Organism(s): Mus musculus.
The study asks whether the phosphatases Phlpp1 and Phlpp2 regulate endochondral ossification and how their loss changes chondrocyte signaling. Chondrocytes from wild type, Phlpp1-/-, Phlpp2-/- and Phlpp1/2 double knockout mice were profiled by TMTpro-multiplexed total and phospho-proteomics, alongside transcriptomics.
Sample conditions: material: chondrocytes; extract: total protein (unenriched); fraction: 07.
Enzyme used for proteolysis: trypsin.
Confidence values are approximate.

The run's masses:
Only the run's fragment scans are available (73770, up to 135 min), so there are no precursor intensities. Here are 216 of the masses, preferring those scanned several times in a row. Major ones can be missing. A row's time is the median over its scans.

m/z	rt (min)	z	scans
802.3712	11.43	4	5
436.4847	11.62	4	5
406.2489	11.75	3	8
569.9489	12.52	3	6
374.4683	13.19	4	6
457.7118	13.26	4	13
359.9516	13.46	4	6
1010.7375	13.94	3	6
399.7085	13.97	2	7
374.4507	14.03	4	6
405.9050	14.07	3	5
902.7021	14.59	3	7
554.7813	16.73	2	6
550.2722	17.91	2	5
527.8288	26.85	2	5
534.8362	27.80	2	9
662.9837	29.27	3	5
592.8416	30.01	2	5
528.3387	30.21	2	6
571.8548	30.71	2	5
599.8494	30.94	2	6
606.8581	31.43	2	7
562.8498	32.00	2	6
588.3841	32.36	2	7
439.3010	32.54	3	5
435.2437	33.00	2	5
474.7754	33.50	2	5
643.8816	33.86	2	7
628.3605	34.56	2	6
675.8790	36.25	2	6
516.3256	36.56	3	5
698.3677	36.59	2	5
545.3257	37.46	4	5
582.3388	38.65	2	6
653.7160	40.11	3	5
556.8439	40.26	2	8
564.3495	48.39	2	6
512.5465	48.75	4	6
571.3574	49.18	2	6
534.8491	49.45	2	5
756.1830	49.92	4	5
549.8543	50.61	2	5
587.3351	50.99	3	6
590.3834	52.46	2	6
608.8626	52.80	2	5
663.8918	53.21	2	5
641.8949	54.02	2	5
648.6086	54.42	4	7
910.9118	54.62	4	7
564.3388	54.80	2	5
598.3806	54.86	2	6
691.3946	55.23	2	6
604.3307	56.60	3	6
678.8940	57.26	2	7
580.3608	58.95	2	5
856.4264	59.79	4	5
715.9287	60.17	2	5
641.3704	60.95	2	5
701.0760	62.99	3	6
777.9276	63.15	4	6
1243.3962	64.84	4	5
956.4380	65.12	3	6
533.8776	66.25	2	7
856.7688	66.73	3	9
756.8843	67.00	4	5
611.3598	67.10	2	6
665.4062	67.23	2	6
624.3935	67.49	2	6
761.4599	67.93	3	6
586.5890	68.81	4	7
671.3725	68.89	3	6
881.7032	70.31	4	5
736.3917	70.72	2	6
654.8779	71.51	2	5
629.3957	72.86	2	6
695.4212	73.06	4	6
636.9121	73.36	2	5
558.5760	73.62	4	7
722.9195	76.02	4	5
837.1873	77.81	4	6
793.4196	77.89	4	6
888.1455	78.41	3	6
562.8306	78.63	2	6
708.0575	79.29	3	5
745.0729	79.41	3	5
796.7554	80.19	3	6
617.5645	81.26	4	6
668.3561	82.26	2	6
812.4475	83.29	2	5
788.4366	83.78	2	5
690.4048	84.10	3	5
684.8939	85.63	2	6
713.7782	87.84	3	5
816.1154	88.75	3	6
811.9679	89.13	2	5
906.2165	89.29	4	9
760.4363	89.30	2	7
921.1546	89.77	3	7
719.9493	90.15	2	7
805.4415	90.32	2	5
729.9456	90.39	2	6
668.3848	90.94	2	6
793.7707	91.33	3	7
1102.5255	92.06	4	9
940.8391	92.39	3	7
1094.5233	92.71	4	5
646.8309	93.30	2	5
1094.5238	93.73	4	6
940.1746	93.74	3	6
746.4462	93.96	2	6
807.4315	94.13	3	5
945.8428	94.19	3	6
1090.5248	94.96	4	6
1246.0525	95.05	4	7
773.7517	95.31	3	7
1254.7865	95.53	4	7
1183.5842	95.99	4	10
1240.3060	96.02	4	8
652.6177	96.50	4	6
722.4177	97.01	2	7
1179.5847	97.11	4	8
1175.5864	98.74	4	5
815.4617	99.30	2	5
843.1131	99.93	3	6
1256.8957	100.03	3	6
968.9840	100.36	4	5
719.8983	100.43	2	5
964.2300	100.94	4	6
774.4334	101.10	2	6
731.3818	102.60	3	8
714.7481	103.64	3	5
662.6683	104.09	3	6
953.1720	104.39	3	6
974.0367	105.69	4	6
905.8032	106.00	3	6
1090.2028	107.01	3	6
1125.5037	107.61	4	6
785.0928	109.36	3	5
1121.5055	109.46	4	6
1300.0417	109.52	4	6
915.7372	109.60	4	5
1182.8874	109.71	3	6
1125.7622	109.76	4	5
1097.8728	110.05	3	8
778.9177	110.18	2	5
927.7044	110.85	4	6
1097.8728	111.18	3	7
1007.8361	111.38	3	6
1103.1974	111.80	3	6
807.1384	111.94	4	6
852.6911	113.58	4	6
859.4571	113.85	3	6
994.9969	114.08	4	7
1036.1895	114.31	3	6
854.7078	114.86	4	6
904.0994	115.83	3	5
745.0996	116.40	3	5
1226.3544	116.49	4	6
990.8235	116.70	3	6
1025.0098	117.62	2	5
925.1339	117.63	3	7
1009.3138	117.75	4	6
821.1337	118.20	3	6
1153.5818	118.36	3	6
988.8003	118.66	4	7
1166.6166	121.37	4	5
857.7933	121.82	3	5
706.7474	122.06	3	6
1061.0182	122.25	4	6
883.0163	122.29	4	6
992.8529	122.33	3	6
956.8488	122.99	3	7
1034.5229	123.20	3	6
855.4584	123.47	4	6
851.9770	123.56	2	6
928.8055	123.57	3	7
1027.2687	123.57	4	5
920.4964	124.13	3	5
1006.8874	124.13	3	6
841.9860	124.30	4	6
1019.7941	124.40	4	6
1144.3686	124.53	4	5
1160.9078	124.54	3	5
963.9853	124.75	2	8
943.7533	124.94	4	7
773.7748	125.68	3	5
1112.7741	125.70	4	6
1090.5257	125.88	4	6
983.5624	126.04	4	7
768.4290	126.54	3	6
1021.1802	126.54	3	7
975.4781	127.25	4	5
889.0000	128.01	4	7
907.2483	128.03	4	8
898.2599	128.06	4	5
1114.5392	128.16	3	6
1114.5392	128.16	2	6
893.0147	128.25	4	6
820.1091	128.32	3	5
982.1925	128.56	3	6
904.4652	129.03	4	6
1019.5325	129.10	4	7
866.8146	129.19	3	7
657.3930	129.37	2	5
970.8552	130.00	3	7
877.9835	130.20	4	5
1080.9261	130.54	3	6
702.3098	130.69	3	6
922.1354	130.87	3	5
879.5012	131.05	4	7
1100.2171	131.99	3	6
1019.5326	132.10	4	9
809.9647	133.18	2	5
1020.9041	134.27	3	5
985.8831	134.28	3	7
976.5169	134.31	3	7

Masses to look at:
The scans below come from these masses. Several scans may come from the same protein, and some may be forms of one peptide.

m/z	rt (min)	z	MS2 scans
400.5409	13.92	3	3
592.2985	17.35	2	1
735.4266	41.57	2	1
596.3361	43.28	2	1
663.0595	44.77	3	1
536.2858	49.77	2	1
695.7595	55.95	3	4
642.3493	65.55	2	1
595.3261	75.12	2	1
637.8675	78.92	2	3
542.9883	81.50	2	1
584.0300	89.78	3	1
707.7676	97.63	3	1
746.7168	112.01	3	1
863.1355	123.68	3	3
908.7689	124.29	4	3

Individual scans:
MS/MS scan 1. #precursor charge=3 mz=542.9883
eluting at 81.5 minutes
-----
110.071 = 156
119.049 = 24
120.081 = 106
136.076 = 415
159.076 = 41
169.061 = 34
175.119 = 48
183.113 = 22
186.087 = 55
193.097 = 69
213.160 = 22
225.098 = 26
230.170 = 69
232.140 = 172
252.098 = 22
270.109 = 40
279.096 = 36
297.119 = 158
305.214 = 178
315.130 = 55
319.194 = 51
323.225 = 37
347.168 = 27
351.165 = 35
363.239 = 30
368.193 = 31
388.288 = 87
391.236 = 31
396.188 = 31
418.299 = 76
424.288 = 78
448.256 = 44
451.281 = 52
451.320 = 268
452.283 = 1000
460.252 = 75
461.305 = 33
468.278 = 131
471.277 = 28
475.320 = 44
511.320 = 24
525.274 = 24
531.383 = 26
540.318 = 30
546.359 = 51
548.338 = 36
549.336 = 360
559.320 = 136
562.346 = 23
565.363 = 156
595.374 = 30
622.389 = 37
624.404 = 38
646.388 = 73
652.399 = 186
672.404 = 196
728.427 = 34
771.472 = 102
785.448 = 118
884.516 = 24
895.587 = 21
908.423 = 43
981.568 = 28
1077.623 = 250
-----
Fragment assignments:
mz,ion
452.283,b_1
136.076,immonium Y
549.336,b_2
451.320,y_1
305.214,cleaved tag
565.363,y_2
785.448,y_4
120.081,immonium F
424.288,a_1
646.388,b_3
448.256,PPPVG internal
548.338,y_2-NH3
728.427,y_3
391.236,PPPV internal
981.568,y_6
884.516,y_5
Ranked matches:
- [+304.2071]-FPPPVGYNK[+304.2071] [99%]

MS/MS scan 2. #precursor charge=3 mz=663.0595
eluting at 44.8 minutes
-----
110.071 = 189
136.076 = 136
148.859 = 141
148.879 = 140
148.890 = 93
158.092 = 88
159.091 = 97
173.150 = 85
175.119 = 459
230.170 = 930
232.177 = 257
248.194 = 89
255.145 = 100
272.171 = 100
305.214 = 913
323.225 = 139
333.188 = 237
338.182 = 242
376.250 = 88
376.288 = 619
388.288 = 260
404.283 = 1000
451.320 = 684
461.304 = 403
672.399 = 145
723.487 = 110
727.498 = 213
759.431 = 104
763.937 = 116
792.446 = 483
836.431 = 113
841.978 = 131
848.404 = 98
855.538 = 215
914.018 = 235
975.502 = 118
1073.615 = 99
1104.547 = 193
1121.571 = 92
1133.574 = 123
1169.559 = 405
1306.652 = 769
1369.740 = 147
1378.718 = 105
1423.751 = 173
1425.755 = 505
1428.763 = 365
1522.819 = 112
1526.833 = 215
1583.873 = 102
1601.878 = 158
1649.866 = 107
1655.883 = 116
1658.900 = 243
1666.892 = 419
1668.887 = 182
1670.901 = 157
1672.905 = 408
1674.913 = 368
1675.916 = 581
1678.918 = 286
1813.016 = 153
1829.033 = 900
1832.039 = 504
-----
Fragment assignments:
mz,ion
404.283,b_1
305.214,cleaved tag
451.320,y_1
376.288,a_1
792.446,y_9++
461.304,b_2
1104.547,b_8
672.399,b_4
975.502,b_7
763.937,y_8++
759.431,b_5
1583.873,y_9
Ranked matches:
- [+304.2071]-VGPNSSEEK[+304.2071]K[+304.2071] [99%]

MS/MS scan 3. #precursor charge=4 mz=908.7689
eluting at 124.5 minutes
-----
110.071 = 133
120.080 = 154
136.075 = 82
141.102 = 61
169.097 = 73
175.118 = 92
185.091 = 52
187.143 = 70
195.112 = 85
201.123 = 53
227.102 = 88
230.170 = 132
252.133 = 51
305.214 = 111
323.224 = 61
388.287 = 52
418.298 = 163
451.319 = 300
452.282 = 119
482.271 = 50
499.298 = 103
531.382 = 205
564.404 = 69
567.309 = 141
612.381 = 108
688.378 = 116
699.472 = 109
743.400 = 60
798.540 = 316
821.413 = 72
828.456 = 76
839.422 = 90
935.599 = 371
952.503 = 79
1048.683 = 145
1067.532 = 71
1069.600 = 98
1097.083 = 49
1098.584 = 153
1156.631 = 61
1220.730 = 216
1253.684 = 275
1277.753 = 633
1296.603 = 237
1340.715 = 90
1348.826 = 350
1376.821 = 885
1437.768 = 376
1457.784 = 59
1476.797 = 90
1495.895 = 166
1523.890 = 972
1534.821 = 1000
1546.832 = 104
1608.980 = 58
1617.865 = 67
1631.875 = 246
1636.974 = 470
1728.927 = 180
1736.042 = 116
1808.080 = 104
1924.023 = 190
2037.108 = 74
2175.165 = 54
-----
Fragment assignments:
mz,ion
1534.821,y_16
1523.890,b_12
1376.821,b_11
1277.753,b_10
1636.974,b_13
1437.768,y_15
935.599,b_6
1348.826,a_11
798.540,b_5
1253.684,y_13
1631.875,y_17
1220.730,b_9
531.382,b_2
1728.927,y_18
1495.895,a_12
418.298,b_1
120.080,immonium F
1048.683,b_7
110.071,immonium H
1736.042,b_14
305.214,cleaved tag
699.472,b_4
612.381,y_6
499.298,y_5
1069.600,y_11
175.118,y_1
1340.715,y_14
195.112,PP internal
828.456,y_8
169.097,PA internal
1156.631,y_12
141.102,PA-CO internal
1608.980,a_13
201.123,LS internal
185.091,PS internal
482.271,y_5-NH3
Ranked matches:
- [+304.2071]-LIPAVHLGDGVFLVAPPPPPSPSGALSELPGGLR [99%]

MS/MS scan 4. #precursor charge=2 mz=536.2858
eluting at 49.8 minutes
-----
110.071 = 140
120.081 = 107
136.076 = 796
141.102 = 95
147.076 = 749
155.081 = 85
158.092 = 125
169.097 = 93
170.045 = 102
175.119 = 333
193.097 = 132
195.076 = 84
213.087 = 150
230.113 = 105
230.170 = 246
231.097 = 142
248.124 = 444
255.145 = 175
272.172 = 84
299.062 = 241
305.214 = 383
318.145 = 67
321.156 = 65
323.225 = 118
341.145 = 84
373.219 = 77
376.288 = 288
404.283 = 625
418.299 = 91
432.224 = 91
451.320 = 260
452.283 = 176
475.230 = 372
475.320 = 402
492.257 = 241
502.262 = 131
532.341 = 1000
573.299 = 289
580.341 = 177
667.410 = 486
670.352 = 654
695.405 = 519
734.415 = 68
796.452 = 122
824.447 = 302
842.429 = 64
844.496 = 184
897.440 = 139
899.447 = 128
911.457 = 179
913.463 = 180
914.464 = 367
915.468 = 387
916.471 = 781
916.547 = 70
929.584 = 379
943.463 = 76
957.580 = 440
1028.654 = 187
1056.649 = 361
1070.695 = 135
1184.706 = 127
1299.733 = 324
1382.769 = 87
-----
Fragment assignments:
mz,ion
532.341,b_3
136.076,immonium Y
147.076,y_1
404.283,b_1
695.405,b_4
667.410,a_4
248.124,y_2
475.320,b_2
305.214,cleaved tag
824.447,b_5
376.288,a_1
231.097,y_2-NH3
796.452,a_5
230.113,y_2-H2O
Ranked matches:
- [+304.2071]-VAGYETQ [95%]

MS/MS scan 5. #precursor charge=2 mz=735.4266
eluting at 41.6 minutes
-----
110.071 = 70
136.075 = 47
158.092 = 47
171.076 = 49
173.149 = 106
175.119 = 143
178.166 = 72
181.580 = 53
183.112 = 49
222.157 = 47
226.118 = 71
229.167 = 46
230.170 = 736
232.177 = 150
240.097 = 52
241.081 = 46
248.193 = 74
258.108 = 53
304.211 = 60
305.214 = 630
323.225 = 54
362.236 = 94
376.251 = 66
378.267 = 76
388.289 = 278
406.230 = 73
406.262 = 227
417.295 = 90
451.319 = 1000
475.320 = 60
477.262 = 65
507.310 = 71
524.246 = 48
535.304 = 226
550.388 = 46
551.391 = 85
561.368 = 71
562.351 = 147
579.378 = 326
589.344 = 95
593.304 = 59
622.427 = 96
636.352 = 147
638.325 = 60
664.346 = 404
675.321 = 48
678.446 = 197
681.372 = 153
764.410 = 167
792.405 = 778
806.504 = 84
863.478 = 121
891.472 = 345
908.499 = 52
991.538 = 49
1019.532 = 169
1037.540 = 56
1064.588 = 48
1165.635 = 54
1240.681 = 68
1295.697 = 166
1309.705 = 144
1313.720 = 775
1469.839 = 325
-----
Fragment assignments:
mz,ion
451.319,y_1
792.405,b_4
305.214,cleaved tag
664.346,b_3
891.472,b_5
579.378,y_2
1469.839,parent
406.262,b_1
535.304,b_2
678.446,y_3
1019.532,b_6
764.410,a_4
636.352,a_3
562.351,y_2-NH3
863.478,a_5
806.504,y_4
378.267,a_1
507.310,a_2
561.368,y_2-H2O
258.108,EQ internal
240.097,EQ-H2O internal
991.538,a_6
1064.588,y_6
Ranked matches:
- [+304.2071]-TEEQVQK[+304.2071] [99%]

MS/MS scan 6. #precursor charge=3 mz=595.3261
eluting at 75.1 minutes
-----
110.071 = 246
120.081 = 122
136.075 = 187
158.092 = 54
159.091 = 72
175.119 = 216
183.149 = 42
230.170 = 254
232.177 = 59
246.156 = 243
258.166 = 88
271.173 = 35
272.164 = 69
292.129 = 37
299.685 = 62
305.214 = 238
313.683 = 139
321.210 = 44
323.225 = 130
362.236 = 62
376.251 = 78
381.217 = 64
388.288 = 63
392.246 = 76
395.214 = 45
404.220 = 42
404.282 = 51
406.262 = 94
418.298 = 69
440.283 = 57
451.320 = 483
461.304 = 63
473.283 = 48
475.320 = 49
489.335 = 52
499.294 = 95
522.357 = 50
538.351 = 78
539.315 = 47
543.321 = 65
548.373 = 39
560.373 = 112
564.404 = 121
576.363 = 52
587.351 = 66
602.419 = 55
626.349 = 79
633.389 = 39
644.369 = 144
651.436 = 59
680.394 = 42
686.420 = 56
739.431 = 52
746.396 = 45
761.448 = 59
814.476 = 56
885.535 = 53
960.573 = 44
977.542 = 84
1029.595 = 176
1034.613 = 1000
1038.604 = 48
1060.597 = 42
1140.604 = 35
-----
Fragment assignments:
mz,ion
110.071,immonium H
246.156,y_2
305.214,cleaved tag
175.119,y_1
136.075,immonium Y
644.369,b_3
313.683,b_3-H2O++
406.262,b_1
977.542,y_8
272.164,b_2++
587.351,y_5
543.321,b_2
814.476,y_7
686.420,y_6
158.092,y_1-NH3
395.214,b_4-H2O++
404.220,b_4++
1140.604,y_9
Ranked matches:
- [+304.2071]-THTYYQVLIDAR [99%]
Likely co-fragmented peptide: [+304.2071]-GTLGQVSGELSK[+304.2071] (3+, m/z 595.35): y_1 451.320, y_2 538.351, b_3 576.363, b_4 633.389, y_3 651.436, b_5 761.448

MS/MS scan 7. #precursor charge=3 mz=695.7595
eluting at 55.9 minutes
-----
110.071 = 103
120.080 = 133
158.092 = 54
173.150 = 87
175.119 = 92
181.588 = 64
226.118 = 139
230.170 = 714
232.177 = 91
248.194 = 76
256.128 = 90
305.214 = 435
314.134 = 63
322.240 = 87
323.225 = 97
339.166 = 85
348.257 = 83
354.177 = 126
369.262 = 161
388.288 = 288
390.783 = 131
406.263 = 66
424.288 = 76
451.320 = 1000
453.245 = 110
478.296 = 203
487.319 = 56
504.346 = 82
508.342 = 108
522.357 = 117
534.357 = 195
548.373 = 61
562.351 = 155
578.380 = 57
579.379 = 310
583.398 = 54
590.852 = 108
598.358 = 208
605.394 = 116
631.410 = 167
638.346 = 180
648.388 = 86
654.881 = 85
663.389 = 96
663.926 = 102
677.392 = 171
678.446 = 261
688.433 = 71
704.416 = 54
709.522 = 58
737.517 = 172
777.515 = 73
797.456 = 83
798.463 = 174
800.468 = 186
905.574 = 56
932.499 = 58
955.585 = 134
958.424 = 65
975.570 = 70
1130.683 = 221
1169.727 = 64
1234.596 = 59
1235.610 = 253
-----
Fragment assignments:
mz,ion
451.320,y_1
305.214,cleaved tag
579.379,y_2
678.446,y_3
1130.683,y_7
478.296,b_2++
737.517,b_1
369.262,b_1++
562.351,y_2-NH3
955.585,b_2
354.177,PQQ internal
453.245,PQQV internal
590.852,b_4++
654.881,b_5++
777.515,y_4
709.522,a_1
905.574,y_5
704.416,b_6++
Ranked matches:
- [+304.2071]-K[+304.2071]W[+31.9898]PQQVVQK[+304.2071] [90%]

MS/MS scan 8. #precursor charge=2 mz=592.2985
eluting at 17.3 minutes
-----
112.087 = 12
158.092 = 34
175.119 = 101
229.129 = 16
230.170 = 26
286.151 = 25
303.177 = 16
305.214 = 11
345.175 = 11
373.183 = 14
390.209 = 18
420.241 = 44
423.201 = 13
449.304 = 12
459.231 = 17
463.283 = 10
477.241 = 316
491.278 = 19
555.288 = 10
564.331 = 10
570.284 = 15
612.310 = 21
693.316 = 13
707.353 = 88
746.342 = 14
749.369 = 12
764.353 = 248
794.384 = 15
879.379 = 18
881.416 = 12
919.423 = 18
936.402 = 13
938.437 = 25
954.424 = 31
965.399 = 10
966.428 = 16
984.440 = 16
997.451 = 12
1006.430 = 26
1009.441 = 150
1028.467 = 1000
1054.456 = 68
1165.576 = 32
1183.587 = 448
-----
Fragment assignments:
mz,ion
1183.587,parent
477.241,y_5
764.353,y_8
175.119,y_1
707.353,b_4
420.241,b_1
158.092,y_1-NH3
938.437,b_7
286.151,y_3-NH3
491.278,b_2
390.209,y_4
459.231,y_5-H2O
229.129,y_2-NH3
303.177,y_3
794.384,b_5
373.183,y_4-NH3
746.342,y_8-H2O
693.316,y_7
112.087,immonium R-NH3
881.416,b_6
305.214,cleaved tag
463.283,a_2
564.331,a_3
Ranked matches:
- [+304.2071]-DATDSSGAR [99%]

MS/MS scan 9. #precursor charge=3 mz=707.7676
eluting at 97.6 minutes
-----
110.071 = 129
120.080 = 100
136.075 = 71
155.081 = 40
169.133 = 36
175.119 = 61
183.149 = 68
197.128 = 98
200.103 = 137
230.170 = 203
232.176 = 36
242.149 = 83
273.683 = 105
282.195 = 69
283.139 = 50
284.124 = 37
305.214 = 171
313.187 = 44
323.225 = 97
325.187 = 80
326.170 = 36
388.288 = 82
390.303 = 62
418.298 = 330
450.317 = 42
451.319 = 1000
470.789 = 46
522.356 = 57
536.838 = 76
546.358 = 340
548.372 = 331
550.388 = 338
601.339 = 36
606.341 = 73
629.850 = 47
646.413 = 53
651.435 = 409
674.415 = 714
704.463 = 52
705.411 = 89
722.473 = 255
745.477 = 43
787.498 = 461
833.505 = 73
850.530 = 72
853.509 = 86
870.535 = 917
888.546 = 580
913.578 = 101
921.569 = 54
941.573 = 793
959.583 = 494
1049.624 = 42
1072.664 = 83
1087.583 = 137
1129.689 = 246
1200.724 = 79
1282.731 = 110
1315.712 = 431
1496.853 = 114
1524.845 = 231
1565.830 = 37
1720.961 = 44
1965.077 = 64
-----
Fragment assignments:
mz,ion
451.319,y_1
870.535,b_5-H2O
941.573,b_6-H2O
674.415,b_3
888.546,b_5
959.583,b_6
787.498,b_4
651.435,y_3
546.358,b_2
550.388,y_2
418.298,b_1
722.473,y_4
1129.689,b_8
305.214,cleaved tag
200.103,AQ internal
1072.664,b_7
242.149,QL internal
1200.724,b_9
833.505,y_5-NH3
850.530,y_5
390.303,a_1
921.569,y_6
704.463,y_4-H2O
313.187,ALGA internal
1049.624,y_8
Ranked matches:
- [+304.2071]-IQQLTALGAAQATVK[+304.2071] [99%]

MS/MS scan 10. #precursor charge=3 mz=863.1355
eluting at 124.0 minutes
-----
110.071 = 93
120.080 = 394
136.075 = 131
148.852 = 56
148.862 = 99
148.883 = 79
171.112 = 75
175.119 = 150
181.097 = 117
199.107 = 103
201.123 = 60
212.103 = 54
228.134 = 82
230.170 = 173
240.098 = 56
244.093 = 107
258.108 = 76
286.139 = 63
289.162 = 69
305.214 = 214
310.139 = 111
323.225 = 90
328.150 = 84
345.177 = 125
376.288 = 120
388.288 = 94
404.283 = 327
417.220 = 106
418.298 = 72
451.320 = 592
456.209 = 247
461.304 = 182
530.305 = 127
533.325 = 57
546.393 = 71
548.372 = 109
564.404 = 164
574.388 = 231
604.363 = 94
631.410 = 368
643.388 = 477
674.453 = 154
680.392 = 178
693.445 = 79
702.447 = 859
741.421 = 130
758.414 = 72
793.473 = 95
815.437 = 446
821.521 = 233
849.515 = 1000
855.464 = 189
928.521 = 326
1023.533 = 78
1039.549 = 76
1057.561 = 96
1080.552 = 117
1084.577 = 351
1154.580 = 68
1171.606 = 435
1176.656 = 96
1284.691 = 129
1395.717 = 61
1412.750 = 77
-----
Fragment assignments:
mz,ion
451.320,y_1
120.080,immonium F
1084.577,y_16++
305.214,cleaved tag
680.392,b_3
564.404,y_2
1080.552,b_7
793.473,b_4
693.445,y_3
1023.533,b_6
546.393,y_2-H2O
533.325,b_2
Ranked matches:
- [+304.2071]-DIFLDDGVDEQVLMELK[+304.2071] [99%]

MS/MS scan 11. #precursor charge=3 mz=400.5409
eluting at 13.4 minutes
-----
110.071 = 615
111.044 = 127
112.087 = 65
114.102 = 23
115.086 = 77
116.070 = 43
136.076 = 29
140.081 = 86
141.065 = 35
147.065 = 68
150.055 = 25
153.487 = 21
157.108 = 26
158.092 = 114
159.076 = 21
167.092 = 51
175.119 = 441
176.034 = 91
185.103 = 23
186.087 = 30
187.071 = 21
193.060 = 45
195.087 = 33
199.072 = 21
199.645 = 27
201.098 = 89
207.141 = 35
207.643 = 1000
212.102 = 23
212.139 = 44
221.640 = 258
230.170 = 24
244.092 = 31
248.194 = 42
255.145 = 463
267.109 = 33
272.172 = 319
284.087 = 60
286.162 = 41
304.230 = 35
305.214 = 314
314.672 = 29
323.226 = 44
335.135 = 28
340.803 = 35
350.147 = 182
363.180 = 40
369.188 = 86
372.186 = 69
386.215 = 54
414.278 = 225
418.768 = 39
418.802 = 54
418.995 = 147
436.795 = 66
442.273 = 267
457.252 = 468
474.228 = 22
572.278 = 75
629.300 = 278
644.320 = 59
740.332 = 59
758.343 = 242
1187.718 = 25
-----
Fragment assignments:
mz,ion
110.071,immonium H
457.252,y_4
255.145,y_2-NH3
175.119,y_1
272.172,y_2
305.214,cleaved tag
629.300,y_6
442.273,b_1
221.640,b_1++
758.343,y_7
414.278,a_1
158.092,y_1-NH3
369.188,y_3-NH3
572.278,y_5
372.186,b_4++
112.087,immonium R-NH3
740.332,y_7-H2O
386.215,y_3
286.162,b_2++
363.180,b_4-H2O++
244.092,GDA internal
186.087,AN internal
314.672,b_3++
157.108,y_1-H2O
212.102,NP internal
187.071,EG internal
159.076,EG-CO internal
Ranked matches:
- [+304.2071]-HEGDANPR [99%]

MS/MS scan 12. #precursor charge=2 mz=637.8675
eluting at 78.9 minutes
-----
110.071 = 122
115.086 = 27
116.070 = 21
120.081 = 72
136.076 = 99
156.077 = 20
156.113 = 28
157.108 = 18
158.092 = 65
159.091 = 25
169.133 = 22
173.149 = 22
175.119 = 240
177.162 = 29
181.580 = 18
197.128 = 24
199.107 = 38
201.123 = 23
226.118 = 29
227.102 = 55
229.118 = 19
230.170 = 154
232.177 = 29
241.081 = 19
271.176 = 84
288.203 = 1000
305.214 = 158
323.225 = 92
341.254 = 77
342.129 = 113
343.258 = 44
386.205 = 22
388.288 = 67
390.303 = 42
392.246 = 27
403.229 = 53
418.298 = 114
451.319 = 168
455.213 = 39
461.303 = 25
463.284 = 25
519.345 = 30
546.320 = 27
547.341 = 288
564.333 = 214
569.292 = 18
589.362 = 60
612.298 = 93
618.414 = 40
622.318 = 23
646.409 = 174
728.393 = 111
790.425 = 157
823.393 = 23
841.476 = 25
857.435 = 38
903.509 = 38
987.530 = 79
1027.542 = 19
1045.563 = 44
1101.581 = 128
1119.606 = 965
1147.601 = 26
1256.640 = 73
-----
Fragment assignments:
mz,ion
288.203,y_2
547.341,b_2
175.119,y_1
646.409,b_3
305.214,cleaved tag
418.298,b_1
342.129,PED internal
728.393,y_6
612.298,y_5-NH3
271.176,y_2-NH3
987.530,b_6
158.092,y_1-NH3
227.102,PE internal
403.229,y_3
390.303,a_1
618.414,a_3
455.213,EVPE internal
199.107,PE-CO internal
857.435,y_7
519.345,a_2
197.128,VP internal
201.123,EV-CO internal
386.205,y_3-NH3
169.133,VP-CO internal
229.118,EV internal
157.108,y_1-H2O
Ranked matches:
- [+304.2071]-LEVPEDLR [50%]
- [+304.2071]-LEVPEDIR [50%]
Mass alone cannot separate the I and L versions.

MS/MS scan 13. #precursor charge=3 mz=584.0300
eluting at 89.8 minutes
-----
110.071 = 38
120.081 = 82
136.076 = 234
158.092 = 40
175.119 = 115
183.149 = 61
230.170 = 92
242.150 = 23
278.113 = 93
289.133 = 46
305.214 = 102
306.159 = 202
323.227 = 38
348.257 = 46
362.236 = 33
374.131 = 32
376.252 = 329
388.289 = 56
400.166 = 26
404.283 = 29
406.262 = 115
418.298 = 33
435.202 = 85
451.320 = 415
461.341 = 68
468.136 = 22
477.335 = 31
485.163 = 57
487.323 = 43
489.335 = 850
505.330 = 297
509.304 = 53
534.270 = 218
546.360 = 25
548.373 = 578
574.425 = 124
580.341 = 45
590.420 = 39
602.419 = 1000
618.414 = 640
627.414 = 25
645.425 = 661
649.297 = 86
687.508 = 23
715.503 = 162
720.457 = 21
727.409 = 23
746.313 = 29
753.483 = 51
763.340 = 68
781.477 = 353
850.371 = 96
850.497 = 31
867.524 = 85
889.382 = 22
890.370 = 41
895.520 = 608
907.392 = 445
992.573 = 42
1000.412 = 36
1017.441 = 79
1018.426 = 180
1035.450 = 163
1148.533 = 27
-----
Fragment assignments:
mz,ion
645.425,y_3
618.414,b_3
895.520,b_5
548.373,y_2
451.320,y_1
781.477,b_4
505.330,b_2
136.076,immonium Y
406.262,b_1
305.214,cleaved tag
278.113,YN internal
867.524,a_5
753.483,a_4
487.323,b_2-H2O
992.573,b_6
590.420,a_3
477.335,a_2
627.414,y_3-H2O
Ranked matches:
- [+304.2071]-TVLYNPLPPK[+304.2071] [99%]
Likely co-fragmented peptide: [+304.2071]-ALLIQGSNDVEMR (3+, m/z 583.99): y_1 175.119, y_2 306.159, y_3 435.202, b_2 489.335, y_4 534.270, b_3 602.419, y_5 649.297, b_4 715.503, y_6 763.340, y_7 850.371, y_8 907.392, y_9 1035.450, y_10 1148.533

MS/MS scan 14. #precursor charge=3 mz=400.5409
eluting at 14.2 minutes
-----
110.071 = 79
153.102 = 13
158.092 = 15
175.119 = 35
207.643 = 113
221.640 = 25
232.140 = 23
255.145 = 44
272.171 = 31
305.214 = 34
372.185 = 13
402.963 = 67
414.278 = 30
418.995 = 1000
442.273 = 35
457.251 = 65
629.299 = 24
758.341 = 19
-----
The same precursor as scan 11. Shared peaks include that scan's b_1, b_1++, b_4++, y_1, y_2, y_4, y_6 and y_7.
Fragment assignments:
mz,ion
110.071,immonium H
457.251,y_4
255.145,y_2-NH3
442.273,b_1
175.119,y_1
305.214,cleaved tag
272.171,y_2
414.278,a_1
221.640,b_1++
629.299,y_6
758.341,y_7
158.092,y_1-NH3
372.185,b_4++
Ranked matches:
- [+304.2071]-HEGDANPR [99%]

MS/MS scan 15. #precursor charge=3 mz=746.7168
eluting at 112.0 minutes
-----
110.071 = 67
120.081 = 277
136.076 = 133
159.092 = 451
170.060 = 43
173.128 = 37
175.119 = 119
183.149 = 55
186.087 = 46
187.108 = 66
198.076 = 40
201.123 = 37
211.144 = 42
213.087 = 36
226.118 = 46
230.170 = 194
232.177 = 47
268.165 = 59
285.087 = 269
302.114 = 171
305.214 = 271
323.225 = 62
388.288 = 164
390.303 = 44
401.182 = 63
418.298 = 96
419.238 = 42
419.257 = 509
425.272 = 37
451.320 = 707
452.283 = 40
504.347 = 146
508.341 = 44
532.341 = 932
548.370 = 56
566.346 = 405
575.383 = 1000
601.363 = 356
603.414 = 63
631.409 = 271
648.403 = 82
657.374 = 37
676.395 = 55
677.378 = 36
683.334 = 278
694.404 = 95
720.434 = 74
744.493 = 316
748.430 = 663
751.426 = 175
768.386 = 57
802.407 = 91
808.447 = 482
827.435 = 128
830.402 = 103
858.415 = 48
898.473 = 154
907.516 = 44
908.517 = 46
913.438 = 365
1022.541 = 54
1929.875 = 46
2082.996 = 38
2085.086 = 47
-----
Fragment assignments:
mz,ion
532.341,b_2
451.320,y_1
419.257,b_1
808.447,y_5
159.092,immonium W
566.346,y_2
913.438,b_5-H2O
683.334,b_3
120.081,immonium F
305.214,cleaved tag
751.426,y_4
302.114,WD internal
504.347,a_2
830.402,b_4
694.404,y_3
802.407,a_4
401.182,VWD internal
676.395,y_3-H2O
1022.541,y_7
186.087,GQ internal
908.517,y_6 M+1
907.516,y_6
173.128,TV-CO internal
201.123,TV internal
677.378,y_3-NH3
Ranked matches:
- [+304.2071]-NIC[+47.9847]FTVWDVGGQDK[+304.2071] [90%]

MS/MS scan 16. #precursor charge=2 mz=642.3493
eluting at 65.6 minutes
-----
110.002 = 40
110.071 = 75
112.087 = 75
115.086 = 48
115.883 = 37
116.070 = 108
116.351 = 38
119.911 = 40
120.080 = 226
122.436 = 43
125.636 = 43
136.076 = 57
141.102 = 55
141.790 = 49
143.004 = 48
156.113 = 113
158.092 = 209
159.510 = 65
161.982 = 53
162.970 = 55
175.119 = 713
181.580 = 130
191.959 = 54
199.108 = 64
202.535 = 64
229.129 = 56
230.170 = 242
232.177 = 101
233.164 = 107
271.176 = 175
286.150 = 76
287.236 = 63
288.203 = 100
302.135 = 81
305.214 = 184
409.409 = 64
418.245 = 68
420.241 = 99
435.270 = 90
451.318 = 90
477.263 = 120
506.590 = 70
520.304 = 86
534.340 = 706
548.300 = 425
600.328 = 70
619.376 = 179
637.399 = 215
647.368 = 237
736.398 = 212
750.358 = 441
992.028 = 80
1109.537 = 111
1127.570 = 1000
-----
Fragment assignments:
mz,ion
175.119,y_1
534.340,y_4
750.358,b_4
548.300,b_2
120.080,immonium F
736.398,y_6
158.092,y_1-NH3
305.214,cleaved tag
271.176,y_2-NH3
288.203,y_2
435.270,y_3
520.304,a_2
302.135,SDV internal
112.087,immonium R-NH3
418.245,y_3-NH3
Ranked matches:
- [+304.2071]-NESDVFLR [98%]

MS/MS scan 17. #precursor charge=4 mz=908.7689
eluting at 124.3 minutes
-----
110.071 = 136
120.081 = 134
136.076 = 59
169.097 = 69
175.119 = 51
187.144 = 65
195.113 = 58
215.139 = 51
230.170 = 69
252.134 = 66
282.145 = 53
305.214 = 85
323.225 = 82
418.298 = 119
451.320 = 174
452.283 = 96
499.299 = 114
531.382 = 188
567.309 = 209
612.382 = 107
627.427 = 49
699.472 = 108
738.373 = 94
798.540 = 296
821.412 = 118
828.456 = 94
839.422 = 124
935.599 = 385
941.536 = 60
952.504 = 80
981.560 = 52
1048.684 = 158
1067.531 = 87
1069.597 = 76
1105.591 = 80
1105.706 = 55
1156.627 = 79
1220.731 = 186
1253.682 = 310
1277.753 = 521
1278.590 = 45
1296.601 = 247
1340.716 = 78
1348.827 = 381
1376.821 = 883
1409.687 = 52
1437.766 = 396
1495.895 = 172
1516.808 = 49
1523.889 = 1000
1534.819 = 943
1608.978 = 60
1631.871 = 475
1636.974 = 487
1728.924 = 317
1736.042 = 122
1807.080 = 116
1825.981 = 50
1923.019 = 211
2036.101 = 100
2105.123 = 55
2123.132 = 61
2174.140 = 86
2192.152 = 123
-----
Same precursor as scan 3 and at about the same time. Shared peaks include that scan's y_11, y_12, y_13, y_14, y_15, y_16, y_17 and y_18.
Fragment assignments:
mz,ion
1523.889,b_12
1534.819,y_16
1376.821,b_11
1277.753,b_10
1636.974,b_13
1631.871,y_17
1437.766,y_15
935.599,b_6
1348.827,a_11
1728.924,y_18
1253.682,y_13
798.540,b_5
531.382,b_2
1220.731,b_9
1495.895,a_12
1048.684,b_7
110.071,immonium H
120.081,immonium F
1736.042,b_14
418.298,b_1
1807.080,b_15
499.299,y_5
699.472,b_4
612.382,y_6
828.456,y_8
305.214,cleaved tag
1156.627,y_12
1340.716,y_14
1069.597,y_11
169.097,PA internal
1608.978,a_13
941.536,y_9
195.113,PP internal
1105.706,b_8
282.145,PPS internal
175.119,y_1
1825.981,y_19
1516.808,y_16-H2O
Ranked matches:
- [+304.2071]-LIPAVHLGDGVFLVAPPPPPSPSGALSELPGGLR [99%]

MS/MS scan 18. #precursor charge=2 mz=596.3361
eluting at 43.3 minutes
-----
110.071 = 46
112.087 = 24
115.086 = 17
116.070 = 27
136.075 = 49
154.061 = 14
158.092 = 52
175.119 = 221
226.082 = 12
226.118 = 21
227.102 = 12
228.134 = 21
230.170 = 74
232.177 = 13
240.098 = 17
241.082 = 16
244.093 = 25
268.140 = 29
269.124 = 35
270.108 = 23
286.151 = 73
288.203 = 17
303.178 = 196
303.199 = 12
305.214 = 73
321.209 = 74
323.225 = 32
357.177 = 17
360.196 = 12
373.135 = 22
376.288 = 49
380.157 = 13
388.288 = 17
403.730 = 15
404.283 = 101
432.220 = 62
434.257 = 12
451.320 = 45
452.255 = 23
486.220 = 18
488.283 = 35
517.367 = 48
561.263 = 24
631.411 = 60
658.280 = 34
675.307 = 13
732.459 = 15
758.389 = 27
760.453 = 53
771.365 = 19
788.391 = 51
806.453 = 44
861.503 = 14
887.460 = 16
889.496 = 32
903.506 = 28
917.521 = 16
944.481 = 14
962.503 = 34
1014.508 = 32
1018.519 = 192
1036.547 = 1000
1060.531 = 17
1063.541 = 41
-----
Fragment assignments:
mz,ion
175.119,y_1
303.178,y_2
404.283,b_1
305.214,cleaved tag
286.151,y_2-NH3
432.220,y_3
631.411,b_3
760.453,b_4
158.092,y_1-NH3
788.391,y_6
376.288,a_1
517.367,b_2
658.280,y_5-NH3
889.496,b_5
112.087,immonium R-NH3
561.263,y_4
373.135,NEE internal
771.365,y_6-NH3
486.220,LNEE internal
357.177,LNE internal
732.459,a_4
861.503,a_5
675.307,y_5
Ranked matches:
- [+304.2071]-VLNEEQR [99%]

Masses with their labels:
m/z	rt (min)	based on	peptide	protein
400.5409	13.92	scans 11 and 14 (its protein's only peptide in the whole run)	[+304.2071]-HEGDANPR	Mpp7 (rests on one peptide)
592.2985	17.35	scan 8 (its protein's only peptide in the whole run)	[+304.2071]-DATDSSGAR	Snx25 (rests on one peptide)
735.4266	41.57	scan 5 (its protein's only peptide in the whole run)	[+304.2071]-TEEQVQK[+304.2071]	Chd7 (or a close relative) (rests on one peptide)
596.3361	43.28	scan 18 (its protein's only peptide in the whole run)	[+304.2071]-VLNEEQR	CAT of Bos taurus, a contaminant (rests on one peptide)
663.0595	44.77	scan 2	[+304.2071]-VGPNSSEEK[+304.2071]K[+304.2071]	Fmr1
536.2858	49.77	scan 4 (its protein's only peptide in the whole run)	[+304.2071]-VAGYETQ	Tia1 (rests on one peptide)
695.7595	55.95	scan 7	[+304.2071]-K[+304.2071]W[+31.9898]PQQVVQK[+304.2071]	Hmga2
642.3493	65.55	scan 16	[+304.2071]-NESDVFLR	Utp4
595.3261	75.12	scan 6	[+304.2071]-THTYYQVLIDAR	Poldip2
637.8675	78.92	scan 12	[+304.2071]-LEVPEDLR (I or L uncertain)	Fmr1 (or a close relative)
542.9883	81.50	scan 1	[+304.2071]-FPPPVGYNK[+304.2071]	Fmr1
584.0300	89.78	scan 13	[+304.2071]-TVLYNPLPPK[+304.2071]	Utp4
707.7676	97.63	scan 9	[+304.2071]-IQQLTALGAAQATVK[+304.2071]	Pfdn5
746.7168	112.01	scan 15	[+304.2071]-NIC[+47.9847]FTVWDVGGQDK[+304.2071]	Arf4 (or a close relative)
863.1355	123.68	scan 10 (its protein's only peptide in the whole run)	[+304.2071]-DIFLDDGVDEQVLMELK[+304.2071]	Gtf2a1 (rests on one peptide)
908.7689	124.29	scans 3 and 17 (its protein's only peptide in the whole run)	[+304.2071]-LIPAVHLGDGVFLVAPPPPPSPSGALSELPGGLR	Itpripl2 (rests on one peptide)

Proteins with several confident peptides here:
- Scans 1, 2 and 12: 3 peptides of Fragile X messenger ribonucleoprotein 1 (Fmr1, P35922). These scans cover residues 49-57, 131-138 and 345-354 of its 614 residues. 1 of the peptides could also come from a close relative.
- Scans 13 and 16: 2 peptides of U3 small nucleolar RNA-associated protein 4 homolog (Utp4, Q8R2N2). These scans cover residues 618-635 of its 686 residues.